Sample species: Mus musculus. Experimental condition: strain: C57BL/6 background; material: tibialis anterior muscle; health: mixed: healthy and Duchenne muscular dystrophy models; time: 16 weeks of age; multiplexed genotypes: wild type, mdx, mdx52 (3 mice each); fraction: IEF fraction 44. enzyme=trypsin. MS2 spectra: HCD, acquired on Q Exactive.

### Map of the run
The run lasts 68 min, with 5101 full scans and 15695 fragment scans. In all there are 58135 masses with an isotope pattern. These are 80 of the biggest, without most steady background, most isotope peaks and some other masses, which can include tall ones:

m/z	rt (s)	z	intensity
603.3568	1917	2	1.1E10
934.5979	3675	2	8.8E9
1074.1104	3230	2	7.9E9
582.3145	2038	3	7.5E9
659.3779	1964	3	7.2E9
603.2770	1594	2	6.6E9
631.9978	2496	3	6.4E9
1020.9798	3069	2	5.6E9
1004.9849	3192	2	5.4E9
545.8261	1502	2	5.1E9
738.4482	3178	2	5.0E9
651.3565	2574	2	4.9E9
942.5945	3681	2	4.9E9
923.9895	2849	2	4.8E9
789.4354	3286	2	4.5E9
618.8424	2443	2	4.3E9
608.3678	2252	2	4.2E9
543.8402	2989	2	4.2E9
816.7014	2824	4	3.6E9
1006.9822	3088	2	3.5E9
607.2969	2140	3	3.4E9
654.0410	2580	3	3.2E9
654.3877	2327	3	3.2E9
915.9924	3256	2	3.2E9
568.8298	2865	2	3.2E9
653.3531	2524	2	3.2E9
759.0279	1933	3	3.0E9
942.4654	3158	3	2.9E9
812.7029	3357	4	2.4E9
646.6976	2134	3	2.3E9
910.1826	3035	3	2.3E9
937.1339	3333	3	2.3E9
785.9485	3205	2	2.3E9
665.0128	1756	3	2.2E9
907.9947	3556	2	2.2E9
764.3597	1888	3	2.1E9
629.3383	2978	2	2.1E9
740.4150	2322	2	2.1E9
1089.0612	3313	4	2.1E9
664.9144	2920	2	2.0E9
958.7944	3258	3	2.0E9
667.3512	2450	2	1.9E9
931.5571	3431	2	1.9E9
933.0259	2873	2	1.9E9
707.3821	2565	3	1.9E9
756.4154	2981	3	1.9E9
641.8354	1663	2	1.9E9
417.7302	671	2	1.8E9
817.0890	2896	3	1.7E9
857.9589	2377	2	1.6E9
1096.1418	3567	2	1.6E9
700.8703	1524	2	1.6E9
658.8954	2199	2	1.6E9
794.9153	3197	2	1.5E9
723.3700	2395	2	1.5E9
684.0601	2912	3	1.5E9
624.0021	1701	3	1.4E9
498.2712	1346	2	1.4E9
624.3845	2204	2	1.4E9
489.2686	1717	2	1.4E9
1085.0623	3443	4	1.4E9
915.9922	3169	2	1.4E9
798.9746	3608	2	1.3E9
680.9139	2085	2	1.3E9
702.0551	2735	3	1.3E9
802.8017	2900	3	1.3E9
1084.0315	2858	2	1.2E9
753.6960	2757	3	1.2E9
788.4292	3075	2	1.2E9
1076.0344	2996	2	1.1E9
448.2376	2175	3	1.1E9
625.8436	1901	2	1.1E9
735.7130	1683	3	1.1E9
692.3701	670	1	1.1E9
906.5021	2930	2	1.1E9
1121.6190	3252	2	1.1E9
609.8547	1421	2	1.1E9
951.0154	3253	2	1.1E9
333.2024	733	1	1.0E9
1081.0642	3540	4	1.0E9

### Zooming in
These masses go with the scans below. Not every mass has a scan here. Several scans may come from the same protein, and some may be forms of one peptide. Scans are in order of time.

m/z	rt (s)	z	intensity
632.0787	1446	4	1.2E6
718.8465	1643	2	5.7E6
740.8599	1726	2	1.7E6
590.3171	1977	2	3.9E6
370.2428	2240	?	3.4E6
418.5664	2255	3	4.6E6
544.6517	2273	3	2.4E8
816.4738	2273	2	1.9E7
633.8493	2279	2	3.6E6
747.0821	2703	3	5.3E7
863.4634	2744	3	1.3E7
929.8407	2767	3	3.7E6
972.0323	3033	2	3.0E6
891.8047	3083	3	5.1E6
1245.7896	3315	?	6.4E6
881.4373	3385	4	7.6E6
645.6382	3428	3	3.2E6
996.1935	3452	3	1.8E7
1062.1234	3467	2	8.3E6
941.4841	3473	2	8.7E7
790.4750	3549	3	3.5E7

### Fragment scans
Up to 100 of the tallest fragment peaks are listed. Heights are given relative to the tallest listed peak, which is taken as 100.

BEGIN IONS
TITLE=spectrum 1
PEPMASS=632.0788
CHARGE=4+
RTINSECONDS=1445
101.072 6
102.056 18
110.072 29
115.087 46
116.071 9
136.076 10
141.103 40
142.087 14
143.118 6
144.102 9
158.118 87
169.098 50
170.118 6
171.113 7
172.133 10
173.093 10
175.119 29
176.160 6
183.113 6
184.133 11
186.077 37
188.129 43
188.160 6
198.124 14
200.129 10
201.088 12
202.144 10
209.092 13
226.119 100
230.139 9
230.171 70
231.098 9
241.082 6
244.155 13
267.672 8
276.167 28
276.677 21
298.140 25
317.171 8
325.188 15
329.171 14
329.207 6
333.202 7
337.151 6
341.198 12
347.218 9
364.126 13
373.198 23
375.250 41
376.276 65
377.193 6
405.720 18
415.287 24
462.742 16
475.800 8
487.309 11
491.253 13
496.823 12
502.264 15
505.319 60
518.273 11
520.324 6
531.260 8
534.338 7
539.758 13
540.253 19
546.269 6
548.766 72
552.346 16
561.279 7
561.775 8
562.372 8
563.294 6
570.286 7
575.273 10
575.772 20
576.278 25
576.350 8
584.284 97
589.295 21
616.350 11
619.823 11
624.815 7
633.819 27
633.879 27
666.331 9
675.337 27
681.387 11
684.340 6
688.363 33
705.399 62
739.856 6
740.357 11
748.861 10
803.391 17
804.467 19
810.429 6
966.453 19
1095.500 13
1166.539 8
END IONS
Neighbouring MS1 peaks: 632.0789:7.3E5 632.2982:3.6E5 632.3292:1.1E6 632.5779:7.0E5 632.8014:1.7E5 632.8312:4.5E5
Marked peaks: [(376.28, "y1 +K[TMT6plex]"), (505.32, "y2 +E"), (705.40, "y4 +AE"), (804.47, "y5 +V"), (415.29, "b2 +[TMT6plex]-KG"), (552.35, "b3 +H"), (276.68, "b3^2+"), (681.39, "b4 +E"), (341.20, "b4^2+"), (810.43, "b5 +E"), (405.72, "b5^2+"), (462.74, "b6^2+ +N"), (491.25, "b7^2+ +G"), (548.77, "b8^2+ +D"), (584.28, "b9^2+ +A"), (633.82, "b10^2+ +V"), (684.34, "b11^2+ +T"), (748.86, "b12^2+ +E"), (487.31, "y2-18"), (244.16, "y2-18^2+"), (616.35, "y3-18"), (534.34, "b3-18"), (267.67, "b3-18^2+"), (539.76, "b8-18^2+"), (540.25, "b8-17^2+"), (575.27, "b9-18^2+"), (575.77, "b9-17^2+"), (624.82, "b10-18^2+"), (675.34, "b11-18^2+"), (739.86, "b12-18^2+"), (740.36, "b12-17^2+"), (325.19, "internal PQV"), (101.07, "Imm-Q"), (102.06, "Imm-E"), (110.07, "Imm-H"), (230.17, "intact tag"), (576.28, "b9-17^2+ isotope")]
First choice: [TMT6plex]-KGHEENGDAVTEPQVAEEK[TMT6plex] - possible, 60%; else K[TMT6plex]GHEENGDAVTEPQVAEEK[TMT6plex] - unlikely, 35%
The doubt is over which residue is modified.
From: ATP-binding cassette sub-family F member 2 (Abcf2, Q99LE6)

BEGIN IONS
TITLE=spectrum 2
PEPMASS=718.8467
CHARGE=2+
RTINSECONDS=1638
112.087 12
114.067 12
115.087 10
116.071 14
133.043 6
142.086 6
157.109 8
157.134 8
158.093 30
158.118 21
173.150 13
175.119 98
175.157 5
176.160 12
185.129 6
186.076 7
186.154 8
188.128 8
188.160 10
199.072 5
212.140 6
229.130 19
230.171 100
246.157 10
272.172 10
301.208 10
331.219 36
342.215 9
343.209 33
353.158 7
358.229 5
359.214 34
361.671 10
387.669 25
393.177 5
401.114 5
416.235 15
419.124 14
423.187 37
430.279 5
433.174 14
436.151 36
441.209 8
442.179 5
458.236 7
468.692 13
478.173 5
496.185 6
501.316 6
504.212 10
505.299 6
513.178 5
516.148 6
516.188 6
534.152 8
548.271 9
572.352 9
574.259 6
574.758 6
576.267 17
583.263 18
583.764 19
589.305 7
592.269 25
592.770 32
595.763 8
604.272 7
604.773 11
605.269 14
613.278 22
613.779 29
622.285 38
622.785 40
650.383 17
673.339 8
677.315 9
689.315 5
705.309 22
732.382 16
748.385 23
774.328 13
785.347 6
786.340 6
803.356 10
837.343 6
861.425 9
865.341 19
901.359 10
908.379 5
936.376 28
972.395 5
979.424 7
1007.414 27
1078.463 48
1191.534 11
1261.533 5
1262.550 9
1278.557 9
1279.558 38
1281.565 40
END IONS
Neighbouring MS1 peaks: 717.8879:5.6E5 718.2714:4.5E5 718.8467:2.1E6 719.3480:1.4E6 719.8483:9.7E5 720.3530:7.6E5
Marked peaks: [(175.12, "y1 +R"), (246.16, "y2 +A"), (430.28, "y4 +AL"), (501.32, "y5 +A"), (572.35, "y6 +A"), (732.38, "y7 +C[Carbamidomethyl]"), (861.43, "y8 +E"), (359.21, "b1 +[TMT6plex]-E"), (416.24, "b2 +G"), (576.27, "b3 +C[Carbamidomethyl]"), (705.31, "b4 +E"), (865.34, "b5 +C[Carbamidomethyl]"), (936.38, "b6 +A"), (1007.41, "b7 +A"), (1191.53, "b9 +AL"), (157.11, "y1-18"), (158.09, "y1-17"), (229.13, "y2-17"), (342.22, "y3-17"), (331.22, "a1"), (548.27, "a3"), (677.32, "a4"), (837.34, "a5"), (908.38, "a6"), (979.42, "a7"), (112.09, "Imm-R-17"), (133.04, "Imm-C(cam)"), (230.17, "intact tag")]
First choice: [TMT6plex]-EGC[Carbamidomethyl]EC[Carbamidomethyl]AAALAR - confident, 99%
From: Dynein axonemal assembly factor 5 (Dnaaf5, B9EJR8)

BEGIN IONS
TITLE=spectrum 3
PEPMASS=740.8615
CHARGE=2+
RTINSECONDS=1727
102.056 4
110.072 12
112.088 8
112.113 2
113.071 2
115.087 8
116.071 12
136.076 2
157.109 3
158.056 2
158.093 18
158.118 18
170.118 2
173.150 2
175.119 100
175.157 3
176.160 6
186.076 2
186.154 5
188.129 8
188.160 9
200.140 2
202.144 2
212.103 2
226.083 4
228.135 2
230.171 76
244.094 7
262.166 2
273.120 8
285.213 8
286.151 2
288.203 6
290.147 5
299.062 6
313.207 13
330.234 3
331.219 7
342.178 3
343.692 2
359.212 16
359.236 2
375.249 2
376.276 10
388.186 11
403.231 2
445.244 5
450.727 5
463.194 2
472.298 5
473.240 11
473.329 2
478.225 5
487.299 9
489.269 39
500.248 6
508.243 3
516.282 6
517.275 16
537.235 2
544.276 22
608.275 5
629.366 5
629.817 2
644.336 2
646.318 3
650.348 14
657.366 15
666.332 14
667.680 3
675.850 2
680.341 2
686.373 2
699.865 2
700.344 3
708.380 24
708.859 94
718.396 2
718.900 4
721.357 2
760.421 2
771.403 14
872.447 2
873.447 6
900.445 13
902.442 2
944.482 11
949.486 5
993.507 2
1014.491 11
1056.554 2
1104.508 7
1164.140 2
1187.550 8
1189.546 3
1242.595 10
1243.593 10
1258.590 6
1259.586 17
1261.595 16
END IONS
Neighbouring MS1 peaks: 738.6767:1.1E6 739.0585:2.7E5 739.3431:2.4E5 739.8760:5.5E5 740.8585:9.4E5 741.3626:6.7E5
Marked peaks: [(175.12, "y1 +R"), (290.15, "y2 +D"), (403.23, "y3 +I"), (517.28, "y4 +N"), (646.32, "y5 +E"), (873.45, "y7 +LN"), (944.48, "y8 +A"), (1104.51, "y9 +C[Carbamidomethyl]"), (537.24, "b2 +[TMT6plex]-M[Oxidation]C[Carbamidomethyl]"), (608.28, "b3 +A"), (721.36, "b4 +L"), (157.11, "y1-18"), (158.09, "y1-17"), (273.12, "y2-17"), (500.25, "y4-17"), (473.24, "b2-64"), (544.28, "b3-64"), (771.40, "b5-64"), (900.45, "b6-64"), (1014.49, "b7-64"), (1242.60, "b9-64"), (708.86, "precursor-64^2+"), (102.06, "Imm-E"), (112.09, "Imm-R-17"), (230.17, "intact tag"), (1243.59, "b9-64 isotope")]
First choice: [TMT6plex]-M[Oxidation]C[Carbamidomethyl]ALNENIDR - confident, 99%
From: Pantothenate kinase 1 (Pank1, Q8K4K6)

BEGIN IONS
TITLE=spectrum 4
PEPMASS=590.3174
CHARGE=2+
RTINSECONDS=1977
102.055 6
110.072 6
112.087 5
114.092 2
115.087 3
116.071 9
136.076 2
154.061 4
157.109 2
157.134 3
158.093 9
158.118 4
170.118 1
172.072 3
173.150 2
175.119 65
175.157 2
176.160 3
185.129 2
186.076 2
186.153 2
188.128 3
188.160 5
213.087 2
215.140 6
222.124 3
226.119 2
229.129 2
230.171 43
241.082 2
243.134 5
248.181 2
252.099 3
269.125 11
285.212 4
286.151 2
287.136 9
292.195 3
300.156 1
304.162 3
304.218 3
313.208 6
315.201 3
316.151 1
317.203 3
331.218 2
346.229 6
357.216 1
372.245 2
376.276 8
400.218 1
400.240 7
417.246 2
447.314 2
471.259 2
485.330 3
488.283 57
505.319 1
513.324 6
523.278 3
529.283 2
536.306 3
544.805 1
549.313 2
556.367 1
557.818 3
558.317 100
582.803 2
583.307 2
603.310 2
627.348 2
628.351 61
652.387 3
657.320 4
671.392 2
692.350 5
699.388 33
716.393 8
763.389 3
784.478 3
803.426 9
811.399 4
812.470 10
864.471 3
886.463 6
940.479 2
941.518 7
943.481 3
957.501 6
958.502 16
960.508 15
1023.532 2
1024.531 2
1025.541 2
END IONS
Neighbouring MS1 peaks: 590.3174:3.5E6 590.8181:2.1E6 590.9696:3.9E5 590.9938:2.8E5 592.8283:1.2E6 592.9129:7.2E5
Marked peaks: [(175.12, "y1 +R"), (304.16, "y2 +E"), (417.25, "y3 +I"), (488.28, "y4 +A"), (603.31, "y5 +D"), (716.39, "y6 +L"), (803.43, "y7 +S"), (692.35, "b4"), (763.39, "b5 +A"), (157.11, "y1-18"), (158.09, "y1-17"), (286.15, "y2-18"), (287.14, "y2-17"), (400.22, "y3-17"), (471.26, "y4-17"), (400.24, "b2-64"), (513.32, "b3-64"), (628.35, "b4-64"), (699.39, "b5-64"), (812.47, "b6-64"), (941.52, "b7-64"), (558.32, "precursor-64^2+"), (300.16, "internal LDA"), (316.15, "internal SLD"), (102.06, "Imm-E"), (112.09, "Imm-R-17"), (230.17, "intact tag")]
First choice: [TMT6plex]-M[Oxidation]SLDAIER - confident, 99%
From: Carnitine O-palmitoyltransferase 1, muscle isoform (Cpt1b, Q924X2)

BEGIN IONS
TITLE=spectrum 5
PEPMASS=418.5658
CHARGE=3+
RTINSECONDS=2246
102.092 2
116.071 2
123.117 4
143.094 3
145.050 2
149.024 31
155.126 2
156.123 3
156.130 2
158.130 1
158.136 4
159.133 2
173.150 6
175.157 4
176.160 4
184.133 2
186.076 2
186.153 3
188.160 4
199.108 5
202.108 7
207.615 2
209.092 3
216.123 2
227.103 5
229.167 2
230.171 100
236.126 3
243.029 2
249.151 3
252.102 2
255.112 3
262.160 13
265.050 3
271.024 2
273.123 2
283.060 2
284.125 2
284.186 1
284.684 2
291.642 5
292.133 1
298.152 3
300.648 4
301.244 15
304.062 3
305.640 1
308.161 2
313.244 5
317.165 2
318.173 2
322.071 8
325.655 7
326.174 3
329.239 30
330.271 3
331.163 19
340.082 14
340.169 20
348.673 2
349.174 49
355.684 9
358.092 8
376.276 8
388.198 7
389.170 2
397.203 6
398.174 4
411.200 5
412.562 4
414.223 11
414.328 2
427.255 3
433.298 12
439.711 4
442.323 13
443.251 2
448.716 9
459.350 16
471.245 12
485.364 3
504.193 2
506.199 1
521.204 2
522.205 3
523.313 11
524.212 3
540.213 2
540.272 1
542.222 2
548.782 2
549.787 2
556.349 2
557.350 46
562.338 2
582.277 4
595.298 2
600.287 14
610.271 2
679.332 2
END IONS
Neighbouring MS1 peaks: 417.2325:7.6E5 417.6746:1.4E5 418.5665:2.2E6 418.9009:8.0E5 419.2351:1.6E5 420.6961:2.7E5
Marked peaks: [(376.28, "y1 +K[TMT6plex]"), (433.30, "y2 +G"), (600.29, "y3 +E[Cation:Ca]"), (300.65, "y3^2+"), (349.17, "y4^2+ +P"), (329.24, "b1 +[TMT6plex]-V"), (442.32, "b2 +L"), (557.35, "b3 +D"), (582.28, "y3-18"), (291.64, "y3-18^2+"), (292.13, "y3-17^2+"), (679.33, "y4-18"), (340.17, "y4-18^2+"), (398.17, "y5-17^2+"), (301.24, "a1"), (414.33, "a2"), (412.56, "precursor-18^3+"), (304.06, "internal PE[Cation:Ca]G-18"), (322.07, "internal PE[Cation:Ca]G"), (326.17, "internal LDP"), (230.17, "intact tag")]
First choice: [TMT6plex]-VLDPEGK[TMT6plex] + a calcium ion in place of two protons (+37.947 Da) (site open) - probable, 90%
From: Myosin regulatory light chain 11 (Myl11, P97457) (or a close relative)

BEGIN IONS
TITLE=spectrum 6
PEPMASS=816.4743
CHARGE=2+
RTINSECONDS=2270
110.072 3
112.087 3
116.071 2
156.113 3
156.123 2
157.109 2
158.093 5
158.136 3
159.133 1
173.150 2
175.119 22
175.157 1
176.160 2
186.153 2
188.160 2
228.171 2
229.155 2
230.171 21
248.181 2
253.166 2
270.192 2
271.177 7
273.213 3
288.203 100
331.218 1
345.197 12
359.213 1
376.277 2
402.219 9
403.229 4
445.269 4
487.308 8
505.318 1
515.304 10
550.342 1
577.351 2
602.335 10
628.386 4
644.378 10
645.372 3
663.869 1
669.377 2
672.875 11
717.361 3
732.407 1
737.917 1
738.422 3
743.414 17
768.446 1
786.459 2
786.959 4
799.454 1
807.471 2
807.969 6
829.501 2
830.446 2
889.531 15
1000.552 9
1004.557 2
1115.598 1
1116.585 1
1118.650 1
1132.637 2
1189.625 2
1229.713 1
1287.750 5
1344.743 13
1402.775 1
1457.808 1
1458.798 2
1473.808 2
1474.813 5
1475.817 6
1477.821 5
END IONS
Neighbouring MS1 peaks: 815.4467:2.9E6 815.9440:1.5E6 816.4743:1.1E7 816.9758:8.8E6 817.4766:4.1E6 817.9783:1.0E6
Marked peaks: [(175.12, "y1 +R"), (288.20, "y2 +L"), (403.23, "y3 +D"), (889.53, "y5 +K[TMT6plex]E"), (445.27, "y5^2+"), (1004.56, "y6 +D"), (1287.75, "y9 +GII"), (644.38, "y9^2+"), (345.20, "b1 +[TMT6plex]-D"), (402.22, "b2 +G"), (515.30, "b3 +I"), (628.39, "b4 +I"), (743.41, "b5 +D"), (1229.71, "b7 +K[TMT6plex]E"), (1344.74, "b8 +D"), (672.88, "b8^2+"), (157.11, "y1-18"), (158.09, "y1-17"), (270.19, "y2-18"), (271.18, "y2-17"), (663.87, "b8-18^2+"), (487.31, "a3"), (807.47, "precursor-18^2+"), (602.34, "internal DK[TMT6plex]E"), (717.36, "internal DK[TMT6plex]ED"), (112.09, "Imm-R-17"), (230.17, "intact tag")]
First choice: [TMT6plex]-DGIIDK[TMT6plex]EDLR - confident, 99%
From: Myosin regulatory light chain 11 (Myl11, P97457)

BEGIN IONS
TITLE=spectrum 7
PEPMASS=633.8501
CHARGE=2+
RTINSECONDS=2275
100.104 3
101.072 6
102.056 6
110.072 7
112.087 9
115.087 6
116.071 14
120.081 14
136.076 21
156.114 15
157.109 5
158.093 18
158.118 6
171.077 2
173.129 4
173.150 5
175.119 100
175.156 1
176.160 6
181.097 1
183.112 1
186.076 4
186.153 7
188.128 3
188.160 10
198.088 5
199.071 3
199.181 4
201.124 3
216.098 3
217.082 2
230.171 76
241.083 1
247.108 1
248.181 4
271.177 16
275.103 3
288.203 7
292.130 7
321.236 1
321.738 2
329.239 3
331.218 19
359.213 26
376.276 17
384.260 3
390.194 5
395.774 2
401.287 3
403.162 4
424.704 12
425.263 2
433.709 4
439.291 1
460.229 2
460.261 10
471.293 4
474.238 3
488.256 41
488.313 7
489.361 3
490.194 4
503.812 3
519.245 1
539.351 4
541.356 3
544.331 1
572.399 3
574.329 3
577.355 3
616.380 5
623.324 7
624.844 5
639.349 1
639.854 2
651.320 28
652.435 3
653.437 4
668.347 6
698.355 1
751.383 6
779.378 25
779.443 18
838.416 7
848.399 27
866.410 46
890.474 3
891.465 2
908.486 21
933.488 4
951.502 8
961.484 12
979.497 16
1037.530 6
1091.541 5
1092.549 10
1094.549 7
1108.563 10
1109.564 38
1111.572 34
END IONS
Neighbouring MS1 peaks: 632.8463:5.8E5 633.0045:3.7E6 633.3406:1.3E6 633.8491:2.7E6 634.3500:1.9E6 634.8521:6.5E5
Marked peaks: [(175.12, "y1 +R"), (288.20, "y2 +I"), (401.29, "y3 +L"), (616.38, "y5 +QS"), (779.44, "y6 +Y"), (908.49, "y7 +E"), (359.21, "b1 +[TMT6plex]-E"), (488.26, "b2 +E"), (651.32, "b3 +Y"), (779.38, "b4 +Q"), (866.41, "b5 +S"), (979.50, "b6 +L"), (157.11, "y1-18"), (158.09, "y1-17"), (271.18, "y2-17"), (384.26, "y3-17"), (471.29, "y4-17"), (890.47, "y7-18"), (891.47, "y7-17"), (848.40, "b5-18"), (961.48, "b6-18"), (331.22, "a1"), (460.26, "a2"), (623.32, "a3"), (751.38, "a4"), (838.42, "a5"), (951.50, "a6"), (624.84, "precursor-18^2+"), (173.13, "internal SL-28"), (183.11, "internal SL-18"), (198.09, "internal QS-18"), (201.12, "internal SL"), (216.10, "internal QS"), (292.13, "internal YQ"), (101.07, "Imm-Q"), (102.06, "Imm-E"), (112.09, "Imm-R-17"), (136.08, "Imm-Y"), (230.17, "intact tag")]
First choice: [TMT6plex]-EEYQSLIR - confident, 99%
From: Ubiquitin-fold modifier-conjugating enzyme 1 (Ufc1, Q9CR09)

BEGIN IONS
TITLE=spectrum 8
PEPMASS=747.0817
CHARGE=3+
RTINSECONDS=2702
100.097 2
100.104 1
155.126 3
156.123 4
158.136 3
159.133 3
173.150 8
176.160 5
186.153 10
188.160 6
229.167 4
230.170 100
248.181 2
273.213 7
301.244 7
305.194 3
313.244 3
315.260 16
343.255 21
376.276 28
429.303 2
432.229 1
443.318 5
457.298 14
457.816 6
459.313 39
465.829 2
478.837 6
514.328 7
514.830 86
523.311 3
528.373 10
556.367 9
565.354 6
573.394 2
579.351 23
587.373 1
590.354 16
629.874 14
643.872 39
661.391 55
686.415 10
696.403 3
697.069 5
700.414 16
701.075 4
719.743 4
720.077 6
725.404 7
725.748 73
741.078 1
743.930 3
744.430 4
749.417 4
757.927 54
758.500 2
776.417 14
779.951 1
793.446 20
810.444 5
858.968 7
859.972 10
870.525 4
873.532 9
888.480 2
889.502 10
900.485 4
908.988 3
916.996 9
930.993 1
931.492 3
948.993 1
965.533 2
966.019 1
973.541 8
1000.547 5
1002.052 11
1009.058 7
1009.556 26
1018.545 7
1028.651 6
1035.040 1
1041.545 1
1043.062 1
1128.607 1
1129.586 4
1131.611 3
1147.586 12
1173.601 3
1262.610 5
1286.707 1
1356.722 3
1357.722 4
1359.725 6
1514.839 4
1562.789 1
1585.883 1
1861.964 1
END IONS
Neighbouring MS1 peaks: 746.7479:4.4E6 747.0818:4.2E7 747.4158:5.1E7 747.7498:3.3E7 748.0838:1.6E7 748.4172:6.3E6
Marked peaks: [(376.28, "y1 +K[TMT6plex]"), (523.31, "y2 +M[Oxidation]"), (948.99, "y12^2+"), (343.26, "b1 +[TMT6plex]-L"), (457.30, "b2 +N"), (556.37, "b3 +V"), (1028.65, "b5 +K[TMT6plex]N[Deamidated]"), (514.83, "b5^2+"), (579.35, "b6^2+ +E"), (643.87, "b7^2+ +E"), (700.41, "b8^2+ +L"), (1514.84, "b9 +D"), (757.93, "b9^2+"), (1585.88, "b10 +A"), (793.45, "b10^2+"), (858.97, "b11^2+ +M"), (459.31, "y2-64"), (590.35, "y3-64"), (661.39, "y4-64"), (776.42, "y5-64"), (889.50, "y6-64"), (1018.55, "y7-64"), (1147.59, "y8-64"), (1262.61, "y9-64"), (917.00, "y12-64^2+"), (749.42, "b9-17^2+"), (315.26, "a1"), (429.30, "a2"), (528.37, "a3"), (725.75, "precursor-64^3+"), (741.08, "precursor-18^3+"), (230.17, "intact tag")]
First choice: [TMT6plex]-LNVK[TMT6plex]N[Deamidated]EELDAMM[Oxidation]K[TMT6plex] - confident, 98%
From: Myosin regulatory light chain 11 (Myl11, P97457)

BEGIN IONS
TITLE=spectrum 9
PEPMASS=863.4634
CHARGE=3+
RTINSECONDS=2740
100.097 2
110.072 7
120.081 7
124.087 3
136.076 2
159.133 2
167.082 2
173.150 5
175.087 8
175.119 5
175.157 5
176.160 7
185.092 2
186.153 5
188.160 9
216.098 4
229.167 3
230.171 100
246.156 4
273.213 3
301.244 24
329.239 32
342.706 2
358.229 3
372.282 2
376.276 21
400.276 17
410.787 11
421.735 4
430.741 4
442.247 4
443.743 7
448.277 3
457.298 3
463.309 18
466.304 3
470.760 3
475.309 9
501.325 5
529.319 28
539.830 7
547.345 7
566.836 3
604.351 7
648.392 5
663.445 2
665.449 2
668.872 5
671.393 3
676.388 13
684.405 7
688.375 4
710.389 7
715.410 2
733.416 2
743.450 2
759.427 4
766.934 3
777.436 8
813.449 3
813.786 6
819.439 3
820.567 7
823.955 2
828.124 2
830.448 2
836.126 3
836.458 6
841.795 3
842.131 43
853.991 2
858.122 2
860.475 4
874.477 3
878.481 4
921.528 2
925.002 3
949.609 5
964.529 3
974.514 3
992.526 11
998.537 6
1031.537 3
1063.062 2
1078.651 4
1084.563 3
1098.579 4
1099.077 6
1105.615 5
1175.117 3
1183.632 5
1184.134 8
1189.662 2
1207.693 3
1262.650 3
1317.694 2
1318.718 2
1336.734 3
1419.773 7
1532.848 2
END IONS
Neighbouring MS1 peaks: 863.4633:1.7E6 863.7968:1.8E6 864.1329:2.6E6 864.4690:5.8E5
Marked peaks: [(376.28, "y1 +K[TMT6plex]"), (463.31, "y2 +S"), (820.57, "y3 +K[TMT6plex]"), (410.79, "y3^2+"), (949.61, "y4 +E"), (475.31, "y4^2+"), (1078.65, "y5 +E"), (539.83, "y5^2+"), (1207.69, "y6 +E"), (604.35, "y6^2+"), (1336.73, "y7 +E"), (668.87, "y7^2+"), (329.24, "b1 +[TMT6plex]-V"), (400.28, "b2 +A"), (529.32, "b3 +E"), (676.39, "b4 +F"), (777.44, "b5 +T"), (878.48, "b6 +T"), (992.53, "b7 +N"), (1105.62, "b8 +L"), (466.30, "y4-18^2+"), (1318.72, "y7-18"), (1419.77, "y8-64"), (759.43, "b5-18"), (860.48, "b6-18"), (974.51, "b7-18"), (1317.69, "b10-64"), (301.24, "a1"), (372.28, "a2"), (501.33, "a3"), (648.39, "a4"), (964.53, "a7"), (842.13, "precursor-64^3+"), (216.10, "internal TN"), (120.08, "Imm-F"), (230.17, "intact tag")]
First choice: [TMT6plex]-VAEFTTNLM[Oxidation]EEEEK[TMT6plex]SK[TMT6plex] - confident, 99%
From: Myosin-9 (Myh9, Q8VDD5)

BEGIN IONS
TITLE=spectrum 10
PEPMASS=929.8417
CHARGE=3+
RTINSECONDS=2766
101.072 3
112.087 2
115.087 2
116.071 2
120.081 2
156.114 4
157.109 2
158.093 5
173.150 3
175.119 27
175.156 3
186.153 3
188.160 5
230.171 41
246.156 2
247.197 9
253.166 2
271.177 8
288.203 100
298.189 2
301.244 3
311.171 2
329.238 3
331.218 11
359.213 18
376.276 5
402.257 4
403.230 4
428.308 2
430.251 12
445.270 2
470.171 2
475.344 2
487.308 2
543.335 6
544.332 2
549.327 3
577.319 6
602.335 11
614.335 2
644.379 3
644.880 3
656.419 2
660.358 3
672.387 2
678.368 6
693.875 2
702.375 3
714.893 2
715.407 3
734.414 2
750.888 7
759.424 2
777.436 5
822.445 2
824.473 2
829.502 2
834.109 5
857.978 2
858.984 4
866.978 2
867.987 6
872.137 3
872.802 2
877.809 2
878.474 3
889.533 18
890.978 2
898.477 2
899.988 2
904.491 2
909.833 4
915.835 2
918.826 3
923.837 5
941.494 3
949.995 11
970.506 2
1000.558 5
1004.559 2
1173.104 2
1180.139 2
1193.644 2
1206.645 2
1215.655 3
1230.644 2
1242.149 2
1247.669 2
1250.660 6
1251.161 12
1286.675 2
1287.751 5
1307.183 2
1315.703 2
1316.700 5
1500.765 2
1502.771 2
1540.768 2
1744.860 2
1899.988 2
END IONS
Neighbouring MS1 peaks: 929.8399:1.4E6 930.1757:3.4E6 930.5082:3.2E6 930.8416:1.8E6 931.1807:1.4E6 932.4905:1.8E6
Marked peaks: no ion series assigned
First choice: no reliable match

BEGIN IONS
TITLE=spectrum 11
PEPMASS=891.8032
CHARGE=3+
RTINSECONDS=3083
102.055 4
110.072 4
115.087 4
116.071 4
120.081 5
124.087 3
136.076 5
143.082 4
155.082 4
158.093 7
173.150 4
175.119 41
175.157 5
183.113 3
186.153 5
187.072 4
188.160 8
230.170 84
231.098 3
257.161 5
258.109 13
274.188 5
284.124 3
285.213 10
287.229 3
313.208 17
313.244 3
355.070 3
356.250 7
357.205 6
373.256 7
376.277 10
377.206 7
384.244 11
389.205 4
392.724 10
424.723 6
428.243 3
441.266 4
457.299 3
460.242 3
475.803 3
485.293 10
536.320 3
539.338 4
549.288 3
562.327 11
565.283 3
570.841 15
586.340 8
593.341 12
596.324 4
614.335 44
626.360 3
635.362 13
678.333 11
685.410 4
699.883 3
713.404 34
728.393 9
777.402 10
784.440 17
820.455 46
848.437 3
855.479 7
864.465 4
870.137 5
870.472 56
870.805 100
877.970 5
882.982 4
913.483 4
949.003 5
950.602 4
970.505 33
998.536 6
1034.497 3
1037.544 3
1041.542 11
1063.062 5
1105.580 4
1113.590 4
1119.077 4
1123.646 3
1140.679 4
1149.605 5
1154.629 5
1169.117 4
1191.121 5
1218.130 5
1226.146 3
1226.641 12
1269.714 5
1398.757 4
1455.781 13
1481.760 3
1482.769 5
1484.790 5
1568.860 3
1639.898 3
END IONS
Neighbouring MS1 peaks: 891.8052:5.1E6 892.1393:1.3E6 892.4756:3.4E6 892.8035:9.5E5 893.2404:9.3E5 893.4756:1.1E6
Marked peaks: [(175.12, "y1 +R"), (274.19, "y2 +V"), (373.26, "y3 +V"), (536.32, "y4 +Y"), (593.34, "y5 +G"), (950.60, "y6 +K[TMT6plex]"), (475.80, "y6^2+"), (1140.68, "y7 +W[Trp->Kynurenin]"), (570.84, "y7^2+"), (1269.71, "y8 +E"), (635.36, "y8^2+"), (1398.76, "y9 +E"), (699.88, "y9^2+"), (1455.78, "y10 +G"), (728.39, "y10^2+"), (1568.86, "y11 +L"), (1639.90, "y12 +A"), (820.46, "y12^2+"), (877.97, "y13^2+ +D"), (913.48, "y14^2+ +A"), (949.00, "y15^2+ +A"), (998.54, "y16^2+ +V"), (1063.06, "y17^2+ +E"), (1113.59, "y18^2+ +T"), (377.21, "b1 +[TMT6plex]-M[Oxidation]"), (549.29, "b3 +AT"), (678.33, "b4 +E"), (777.40, "b5 +V"), (848.44, "b6 +A"), (1034.50, "b8 +AD"), (158.09, "y1-17"), (257.16, "y2-17"), (1123.65, "y7-17"), (562.33, "y7-17^2+"), (626.36, "y8-18^2+"), (384.24, "b2-64"), (485.29, "b3-64"), (614.34, "b4-64"), (713.40, "b5-64"), (784.44, "b6-64"), (855.48, "b7-64"), (970.51, "b8-64"), (1041.54, "b9-64"), (1154.63, "b10-64"), (870.47, "precursor-64^3+"), (258.11, "internal AAD"), (102.06, "Imm-E"), (136.08, "Imm-Y"), (230.17, "intact tag"), (870.81, "precursor-64^3+ isotope")]
First choice: [TMT6plex]-M[Oxidation]ATEVAADALGEEW[Trp->Kynurenin]K[TMT6plex]GYVVR - probable, 90%
From: Small ribosomal subunit protein eS6 (Rps6, P62754)

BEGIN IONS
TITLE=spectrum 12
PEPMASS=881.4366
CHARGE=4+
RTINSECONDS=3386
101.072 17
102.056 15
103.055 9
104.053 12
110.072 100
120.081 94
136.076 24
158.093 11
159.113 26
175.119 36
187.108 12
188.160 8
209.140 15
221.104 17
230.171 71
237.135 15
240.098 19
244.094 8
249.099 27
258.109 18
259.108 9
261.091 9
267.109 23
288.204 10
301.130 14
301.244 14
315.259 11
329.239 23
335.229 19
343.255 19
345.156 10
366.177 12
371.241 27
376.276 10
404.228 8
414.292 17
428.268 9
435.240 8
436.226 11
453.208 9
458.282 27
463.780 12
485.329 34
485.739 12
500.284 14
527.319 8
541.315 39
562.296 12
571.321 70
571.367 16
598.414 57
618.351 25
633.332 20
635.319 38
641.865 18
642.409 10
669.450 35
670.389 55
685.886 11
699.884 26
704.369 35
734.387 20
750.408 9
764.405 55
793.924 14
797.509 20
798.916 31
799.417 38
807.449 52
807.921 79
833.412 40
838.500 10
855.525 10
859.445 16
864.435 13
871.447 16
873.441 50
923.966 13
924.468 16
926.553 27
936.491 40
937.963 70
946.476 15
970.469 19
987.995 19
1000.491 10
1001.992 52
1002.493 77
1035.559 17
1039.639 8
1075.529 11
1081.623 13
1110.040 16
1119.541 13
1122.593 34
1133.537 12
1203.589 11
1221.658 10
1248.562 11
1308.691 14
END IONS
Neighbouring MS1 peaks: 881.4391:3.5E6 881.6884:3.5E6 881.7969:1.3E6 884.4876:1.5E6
Marked peaks: [(175.12, "y1 +R"), (288.20, "y2 +L"), (435.24, "y3 +M[Oxidation]"), (635.32, "y5 +AE"), (734.39, "y6 +V"), (871.45, "y7 +H"), (436.23, "y7^2+"), (1000.49, "y8 +E"), (329.24, "b1 +[TMT6plex]-V"), (458.28, "b2 +E"), (571.37, "b3 +L"), (642.41, "b4 +A"), (855.53, "b6 +GR"), (428.27, "b6^2+"), (1081.62, "b8 +PE"), (541.32, "b8^2+"), (618.35, "b10^2+ +PG"), (699.88, "b11^2+ +Y"), (764.41, "b12^2+ +E"), (807.92, "b13^2+ +S"), (873.44, "b14^2+ +M"), (937.96, "b15^2+ +E"), (1001.99, "b16^2+ +Q"), (1075.53, "b17^2+ +F"), (158.09, "y1-17"), (371.24, "y3-64"), (500.28, "y4-64"), (571.32, "y5-64"), (670.39, "y6-64"), (807.45, "y7-64"), (404.23, "y7-64^2+"), (936.49, "y8-64"), (1035.56, "y9-64"), (1122.59, "y10-64"), (1221.66, "y11-64"), (1308.69, "y12-64"), (838.50, "b6-17"), (798.92, "b13-18^2+"), (864.44, "b14-18^2+"), (1110.04, "b18-18^2+"), (1203.59, "b20-17^2+"), (301.24, "a1"), (159.11, "internal SV-28"), (187.11, "internal SV"), (209.14, "internal HV-28"), (237.14, "internal HV"), (240.10, "internal EQ-18"), (249.10, "internal EH-18"), (258.11, "internal EQ"), (261.09, "internal ME"), (267.11, "internal EH"), (366.18, "internal VEH"), (453.21, "internal SVEH"), (101.07, "Imm-Q"), (102.06, "Imm-E"), (104.05, "Imm-M"), (110.07, "Imm-H"), (120.08, "Imm-F"), (136.08, "Imm-Y"), (230.17, "intact tag"), (799.42, "b13-18^2+ isotope"), (1002.49, "b16^2+ isotope")]
First choice: [TMT6plex]-VELAGRPEPGYESMEQFSVSVEHVAEM[Oxidation]LR via the M+1 peak - probable, 95%
From: Tripartite motif-containing protein 54 (Trim54, Q9ERP3)

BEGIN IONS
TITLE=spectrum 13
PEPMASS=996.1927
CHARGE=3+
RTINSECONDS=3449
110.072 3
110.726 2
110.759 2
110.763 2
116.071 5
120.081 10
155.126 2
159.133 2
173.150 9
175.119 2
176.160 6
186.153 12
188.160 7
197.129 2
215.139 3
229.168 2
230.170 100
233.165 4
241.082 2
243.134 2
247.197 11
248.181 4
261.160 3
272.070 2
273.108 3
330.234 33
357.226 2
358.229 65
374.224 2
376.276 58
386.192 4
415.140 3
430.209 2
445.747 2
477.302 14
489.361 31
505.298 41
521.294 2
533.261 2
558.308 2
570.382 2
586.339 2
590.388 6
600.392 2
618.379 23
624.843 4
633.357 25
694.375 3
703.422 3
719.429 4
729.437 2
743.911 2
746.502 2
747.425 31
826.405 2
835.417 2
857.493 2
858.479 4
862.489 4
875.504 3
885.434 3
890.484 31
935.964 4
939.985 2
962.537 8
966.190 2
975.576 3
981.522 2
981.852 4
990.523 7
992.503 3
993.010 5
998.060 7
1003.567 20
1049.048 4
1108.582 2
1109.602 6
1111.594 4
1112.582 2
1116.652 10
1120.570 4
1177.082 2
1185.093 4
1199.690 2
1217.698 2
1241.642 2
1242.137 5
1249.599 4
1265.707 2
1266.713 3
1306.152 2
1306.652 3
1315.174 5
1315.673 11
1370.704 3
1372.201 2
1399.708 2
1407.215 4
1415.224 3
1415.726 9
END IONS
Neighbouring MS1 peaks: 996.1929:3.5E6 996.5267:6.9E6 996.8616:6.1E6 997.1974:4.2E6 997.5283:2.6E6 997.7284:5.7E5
Marked peaks: [(376.28, "y1 +K[TMT6plex]"), (489.36, "y2 +I"), (374.22, "y4^2+ +EE"), (875.50, "y5 +Q"), (962.54, "y6 +S"), (1109.60, "y7 +F"), (1265.71, "y8 +R"), (633.36, "y8^2+"), (885.43, "y12^2+"), (935.96, "y13^2+ +T"), (992.50, "y14^2+ +L"), (1049.05, "y15^2+ +L"), (1241.64, "y18^2+ +LEE[Methyl]"), (1315.17, "y19^2+ +F"), (358.23, "b1 +[TMT6plex]-Q"), (505.30, "b2 +F"), (618.38, "b3 +L"), (747.43, "b4 +E"), (890.48, "b5 +E[Methyl]"), (1003.57, "b6 +L"), (1116.65, "b7 +L"), (1217.70, "b8 +T"), (1120.57, "b16^2+"), (1185.09, "b17^2+ +E"), (1249.60, "b18^2+ +E"), (1306.15, "b19^2+ +I"), (600.39, "y3-18"), (729.44, "y4-18"), (857.49, "y5-18"), (858.48, "y5-17"), (624.84, "y8-17^2+"), (826.41, "y11-17^2+"), (1306.65, "y19-17^2+"), (1199.69, "b8-18"), (330.23, "a1"), (477.30, "a2"), (590.39, "a3"), (719.43, "a4"), (862.49, "a5"), (975.58, "a6"), (990.52, "precursor-17^3+"), (197.13, "internal LT-18"), (215.14, "internal LT"), (233.17, "internal FL-28"), (243.13, "internal LE"), (261.16, "internal FL"), (273.11, "internal EE[Methyl]"), (386.19, "internal LEE[Methyl]"), (533.26, "internal FLEE[Methyl]"), (120.08, "Imm-F"), (230.17, "intact tag"), (993.01, "y14^2+ isotope"), (1242.14, "y18^2+ isotope"), (1266.71, "y8 isotope"), (1315.67, "y19^2+ isotope")]
First choice: [TMT6plex]-QFLEE[Methyl]LLTTQC[Carbamidomethyl]DRFSQEEIK[TMT6plex] - probable, 90%
From: Myosin regulatory light chain 11 (Myl11, P97457)

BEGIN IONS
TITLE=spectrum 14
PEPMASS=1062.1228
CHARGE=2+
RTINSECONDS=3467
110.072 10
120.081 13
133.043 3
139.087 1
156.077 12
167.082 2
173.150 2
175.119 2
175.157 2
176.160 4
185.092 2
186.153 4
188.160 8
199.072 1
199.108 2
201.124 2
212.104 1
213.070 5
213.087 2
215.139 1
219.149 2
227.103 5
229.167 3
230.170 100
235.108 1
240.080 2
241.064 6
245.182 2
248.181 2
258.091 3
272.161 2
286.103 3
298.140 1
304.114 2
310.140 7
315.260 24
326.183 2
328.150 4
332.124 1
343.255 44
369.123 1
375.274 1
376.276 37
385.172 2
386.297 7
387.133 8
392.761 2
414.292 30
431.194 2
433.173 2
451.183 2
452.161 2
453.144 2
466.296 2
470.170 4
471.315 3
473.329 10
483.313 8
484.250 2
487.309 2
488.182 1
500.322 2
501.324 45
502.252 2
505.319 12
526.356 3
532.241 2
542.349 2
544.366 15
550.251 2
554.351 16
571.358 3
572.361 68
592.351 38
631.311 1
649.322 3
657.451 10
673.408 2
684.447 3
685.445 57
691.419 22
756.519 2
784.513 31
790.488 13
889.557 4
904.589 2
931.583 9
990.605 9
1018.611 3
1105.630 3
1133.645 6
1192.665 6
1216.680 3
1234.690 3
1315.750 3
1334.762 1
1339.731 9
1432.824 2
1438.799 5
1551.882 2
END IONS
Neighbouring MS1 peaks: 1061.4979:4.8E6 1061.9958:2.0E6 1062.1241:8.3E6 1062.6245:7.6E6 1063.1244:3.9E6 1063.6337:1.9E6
Marked peaks: [(376.28, "y1 +K[TMT6plex]"), (505.32, "y2 +E"), (592.35, "y3 +S"), (691.42, "y4 +V"), (790.49, "y5 +V"), (889.56, "y6 +V"), (990.61, "y7 +T"), (1105.63, "y8 +D"), (1192.67, "y9 +S"), (1339.73, "y10 +F"), (1438.80, "y11 +V"), (1551.88, "y12 +I"), (343.26, "b1 +[TMT6plex]-L"), (414.29, "b2 +A"), (501.32, "b3 +S"), (572.36, "b4 +A"), (685.45, "b5 +I"), (784.51, "b6 +V"), (931.58, "b7 +F"), (1018.61, "b8 +S"), (1133.65, "b9 +D"), (1234.69, "b10 +T"), (1432.82, "b12 +VV"), (487.31, "y2-18"), (673.41, "y4-18"), (483.31, "b3-18"), (554.35, "b4-18"), (1216.68, "b10-18"), (1315.75, "b11-18"), (315.26, "a1"), (386.30, "a2"), (473.33, "a3"), (544.37, "a4"), (657.45, "a5"), (756.52, "a6"), (201.12, "internal TV"), (235.11, "internal FS"), (272.16, "internal SAI"), (286.10, "internal SDT-18"), (304.11, "internal SDT"), (451.18, "internal FSDT"), (120.08, "Imm-F"), (230.17, "intact tag")]
First choice: [TMT6plex]-LASAIVFSDTVVVSEK[TMT6plex] - confident, 99%
From: E3 UFM1-protein ligase 1 (Ufl1, Q8CCJ3)

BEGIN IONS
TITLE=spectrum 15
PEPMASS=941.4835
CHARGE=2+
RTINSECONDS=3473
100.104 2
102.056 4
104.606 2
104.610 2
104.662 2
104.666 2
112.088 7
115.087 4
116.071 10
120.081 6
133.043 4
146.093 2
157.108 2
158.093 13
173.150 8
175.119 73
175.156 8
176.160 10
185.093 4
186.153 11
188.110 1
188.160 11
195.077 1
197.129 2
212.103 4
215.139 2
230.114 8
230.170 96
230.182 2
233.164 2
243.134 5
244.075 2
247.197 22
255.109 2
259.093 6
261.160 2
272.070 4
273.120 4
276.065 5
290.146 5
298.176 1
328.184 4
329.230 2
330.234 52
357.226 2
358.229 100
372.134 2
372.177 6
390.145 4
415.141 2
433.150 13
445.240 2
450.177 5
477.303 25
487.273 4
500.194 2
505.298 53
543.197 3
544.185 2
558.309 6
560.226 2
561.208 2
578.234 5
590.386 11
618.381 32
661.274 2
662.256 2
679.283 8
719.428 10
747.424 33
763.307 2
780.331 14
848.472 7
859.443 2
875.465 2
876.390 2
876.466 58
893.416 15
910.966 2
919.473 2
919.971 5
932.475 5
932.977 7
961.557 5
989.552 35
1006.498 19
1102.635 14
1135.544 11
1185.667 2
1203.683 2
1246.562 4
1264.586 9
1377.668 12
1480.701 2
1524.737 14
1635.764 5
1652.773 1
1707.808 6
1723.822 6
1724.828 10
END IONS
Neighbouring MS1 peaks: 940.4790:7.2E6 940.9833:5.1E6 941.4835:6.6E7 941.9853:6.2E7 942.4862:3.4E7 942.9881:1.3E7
Relative to scan 13, this peptide measures about 1104.60 Da lighter. The peaks in common include scan 13's b1, b2, b3 and b4.
Marked peaks: [(175.12, "y1 +R"), (290.15, "y2 +D"), (450.18, "y3 +C[Carbamidomethyl]"), (578.23, "y4 +Q"), (679.28, "y5 +T"), (780.33, "y6 +T"), (893.42, "y7 +L"), (1006.50, "y8 +L"), (1135.54, "y9 +E"), (1264.59, "y10 +E"), (1377.67, "y11 +L"), (1524.74, "y12 +F"), (358.23, "b1 +[TMT6plex]-Q"), (505.30, "b2 +F"), (618.38, "b3 +L"), (747.42, "b4 +E"), (876.47, "b5 +E"), (989.55, "b6 +L"), (1102.64, "b7 +L"), (1203.68, "b8 +T"), (157.11, "y1-18"), (158.09, "y1-17"), (273.12, "y2-17"), (433.15, "y3-17"), (560.23, "y4-18"), (561.21, "y4-17"), (661.27, "y5-18"), (662.26, "y5-17"), (763.31, "y6-17"), (876.39, "y7-17"), (859.44, "b5-17"), (1185.67, "b8-18"), (330.23, "a1"), (477.30, "a2"), (590.39, "a3"), (719.43, "a4"), (848.47, "a5"), (961.56, "a6"), (932.48, "precursor-18^2+"), (932.98, "precursor-17^2+"), (197.13, "internal LT-18"), (212.10, "internal TQ-18"), (215.14, "internal LT"), (230.11, "internal TQ"), (233.16, "internal FL-28"), (243.13, "internal LE"), (259.09, "internal EE"), (261.16, "internal FL"), (276.07, "internal C[Carbamidomethyl]D"), (372.13, "internal TQC[Carbamidomethyl]-18"), (372.18, "internal LEE"), (390.15, "internal TQC[Carbamidomethyl]"), (102.06, "Imm-E"), (112.09, "Imm-R-17"), (120.08, "Imm-F"), (133.04, "Imm-C(cam)"), (230.17, "intact tag")]
First choice: [TMT6plex]-QFLEELLTTQC[Carbamidomethyl]DR - confident, 99%
From: Myosin regulatory light chain 11 (Myl11, P97457)

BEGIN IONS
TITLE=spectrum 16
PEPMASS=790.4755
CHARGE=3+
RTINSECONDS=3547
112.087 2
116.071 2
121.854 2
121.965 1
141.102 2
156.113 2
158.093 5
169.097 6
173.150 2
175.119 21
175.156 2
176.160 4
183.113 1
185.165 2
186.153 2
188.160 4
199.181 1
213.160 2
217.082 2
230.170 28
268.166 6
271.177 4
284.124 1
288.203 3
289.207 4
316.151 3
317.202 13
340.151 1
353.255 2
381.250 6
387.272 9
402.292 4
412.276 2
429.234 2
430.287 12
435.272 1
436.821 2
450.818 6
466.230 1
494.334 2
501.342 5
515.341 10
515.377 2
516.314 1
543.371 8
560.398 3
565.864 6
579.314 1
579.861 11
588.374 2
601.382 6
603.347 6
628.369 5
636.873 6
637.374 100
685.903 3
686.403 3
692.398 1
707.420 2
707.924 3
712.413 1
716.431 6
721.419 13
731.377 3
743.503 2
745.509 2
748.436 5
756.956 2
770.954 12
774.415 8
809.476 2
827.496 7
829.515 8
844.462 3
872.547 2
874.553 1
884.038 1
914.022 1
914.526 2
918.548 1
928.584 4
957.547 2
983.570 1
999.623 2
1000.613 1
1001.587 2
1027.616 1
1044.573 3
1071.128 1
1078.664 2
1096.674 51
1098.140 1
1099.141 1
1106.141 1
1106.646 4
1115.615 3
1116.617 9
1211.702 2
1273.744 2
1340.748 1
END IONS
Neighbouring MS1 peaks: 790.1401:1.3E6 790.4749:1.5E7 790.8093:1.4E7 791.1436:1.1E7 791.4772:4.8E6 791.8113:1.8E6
Marked peaks: [(175.12, "y1 +R"), (288.20, "y2 +L"), (387.27, "y3 +V"), (516.31, "y4 +E"), (603.35, "y5 +S"), (716.43, "y6 +I"), (829.52, "y7 +L"), (928.58, "y8 +V"), (999.62, "y9 +A"), (1096.67, "y10 +P"), (1211.70, "y11 +D"), (1340.75, "y12 +E"), (914.02, "y14^2+ +K[TMT6plex]E"), (317.20, "b1 +[TMT6plex]-S"), (430.29, "b2 +L"), (543.37, "b3 +L"), (450.82, "b4^2+ +K[TMT6plex]"), (515.34, "b5^2+ +E"), (579.86, "b6^2+ +E"), (1273.74, "b7 +D"), (637.37, "b7^2+"), (685.90, "b8^2+ +P"), (721.42, "b9^2+ +A"), (770.95, "b10^2+ +V"), (827.50, "b11^2+ +L"), (884.04, "b12^2+ +I"), (158.09, "y1-17"), (271.18, "y2-17"), (1078.66, "y10-18"), (412.28, "b2-18"), (628.37, "b7-18^2+"), (712.41, "b9-18^2+"), (918.55, "b13-18^2+"), (983.57, "b14-17^2+"), (289.21, "a1"), (402.29, "a2"), (515.38, "a3"), (141.10, "internal PA-28"), (169.10, "internal PA"), (185.17, "internal VL-28"), (213.16, "internal VL"), (217.08, "internal SE"), (268.17, "internal PAV"), (284.12, "internal DPA"), (316.15, "internal SEV"), (381.25, "internal PAVL"), (429.23, "internal ISEV"), (494.33, "internal PAVLI"), (731.38, "internal K[TMT6plex]EED"), (112.09, "Imm-R-17"), (230.17, "intact tag"), (686.40, "b8^2+ isotope"), (914.53, "y14^2+ isotope")]
First choice: [TMT6plex]-SLLK[TMT6plex]EEDPAVLISEVLR - confident, 99%
From: Mitochondrial fission regulator 1-like (Mtfr1l, Q9CWE0)

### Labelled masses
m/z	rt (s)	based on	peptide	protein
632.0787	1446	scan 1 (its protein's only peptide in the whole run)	[TMT6plex]-KGHEENGDAVTEPQVAEEK[TMT6plex] (site uncertain)	Abcf2 (rests on one peptide)
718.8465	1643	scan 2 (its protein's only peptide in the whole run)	[TMT6plex]-EGC[Carbamidomethyl]EC[Carbamidomethyl]AAALAR	Dnaaf5 (rests on one peptide)
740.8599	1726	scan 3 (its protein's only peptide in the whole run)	[TMT6plex]-M[Oxidation]C[Carbamidomethyl]ALNENIDR	Pank1 (rests on one peptide)
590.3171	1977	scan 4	[TMT6plex]-M[Oxidation]SLDAIER	Cpt1b
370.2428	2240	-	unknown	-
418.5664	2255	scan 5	[TMT6plex]-VLDPEGK[TMT6plex], carrying a calcium ion in place of two protons (+37.947 Da) at an undetermined site	Myl11 (or a close relative)
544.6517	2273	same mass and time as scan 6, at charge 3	[TMT6plex]-DGIIDK[TMT6plex]EDLR	Myl11
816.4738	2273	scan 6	[TMT6plex]-DGIIDK[TMT6plex]EDLR	Myl11
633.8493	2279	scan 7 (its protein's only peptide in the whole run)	[TMT6plex]-EEYQSLIR	Ufc1 (rests on one peptide)
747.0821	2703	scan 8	[TMT6plex]-LNVK[TMT6plex]N[Deamidated]EELDAMM[Oxidation]K[TMT6plex]	Myl11
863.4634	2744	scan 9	[TMT6plex]-VAEFTTNLM[Oxidation]EEEEK[TMT6plex]SK[TMT6plex]	Myh9
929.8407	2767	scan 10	unknown	-
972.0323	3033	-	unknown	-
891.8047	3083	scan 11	[TMT6plex]-M[Oxidation]ATEVAADALGEEW[Trp->Kynurenin]K[TMT6plex]GYVVR	Rps6
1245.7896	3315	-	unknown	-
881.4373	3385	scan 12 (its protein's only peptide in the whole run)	[TMT6plex]-VELAGRPEPGYESMEQFSVSVEHVAEM[Oxidation]LR via the M+1 peak	Trim54 (rests on one peptide)
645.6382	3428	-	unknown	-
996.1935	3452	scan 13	[TMT6plex]-QFLEE[Methyl]LLTTQC[Carbamidomethyl]DRFSQEEIK[TMT6plex]	Myl11
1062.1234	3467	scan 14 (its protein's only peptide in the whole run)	[TMT6plex]-LASAIVFSDTVVVSEK[TMT6plex]	Ufl1 (rests on one peptide)
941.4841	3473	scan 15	[TMT6plex]-QFLEELLTTQC[Carbamidomethyl]DR	Myl11
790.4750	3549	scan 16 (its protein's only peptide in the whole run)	[TMT6plex]-SLLK[TMT6plex]EEDPAVLISEVLR	Mtfr1l (rests on one peptide)

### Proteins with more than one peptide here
- Scans 5, 6, 8, 13 and 15: 5 peptides of Myosin regulatory light chain 11 (Myl11, P97457). These scans cover residues 42-51, 60-72, 106-112 and 118-137 of its 169 residues. 1 of the peptides could also come from a close relative.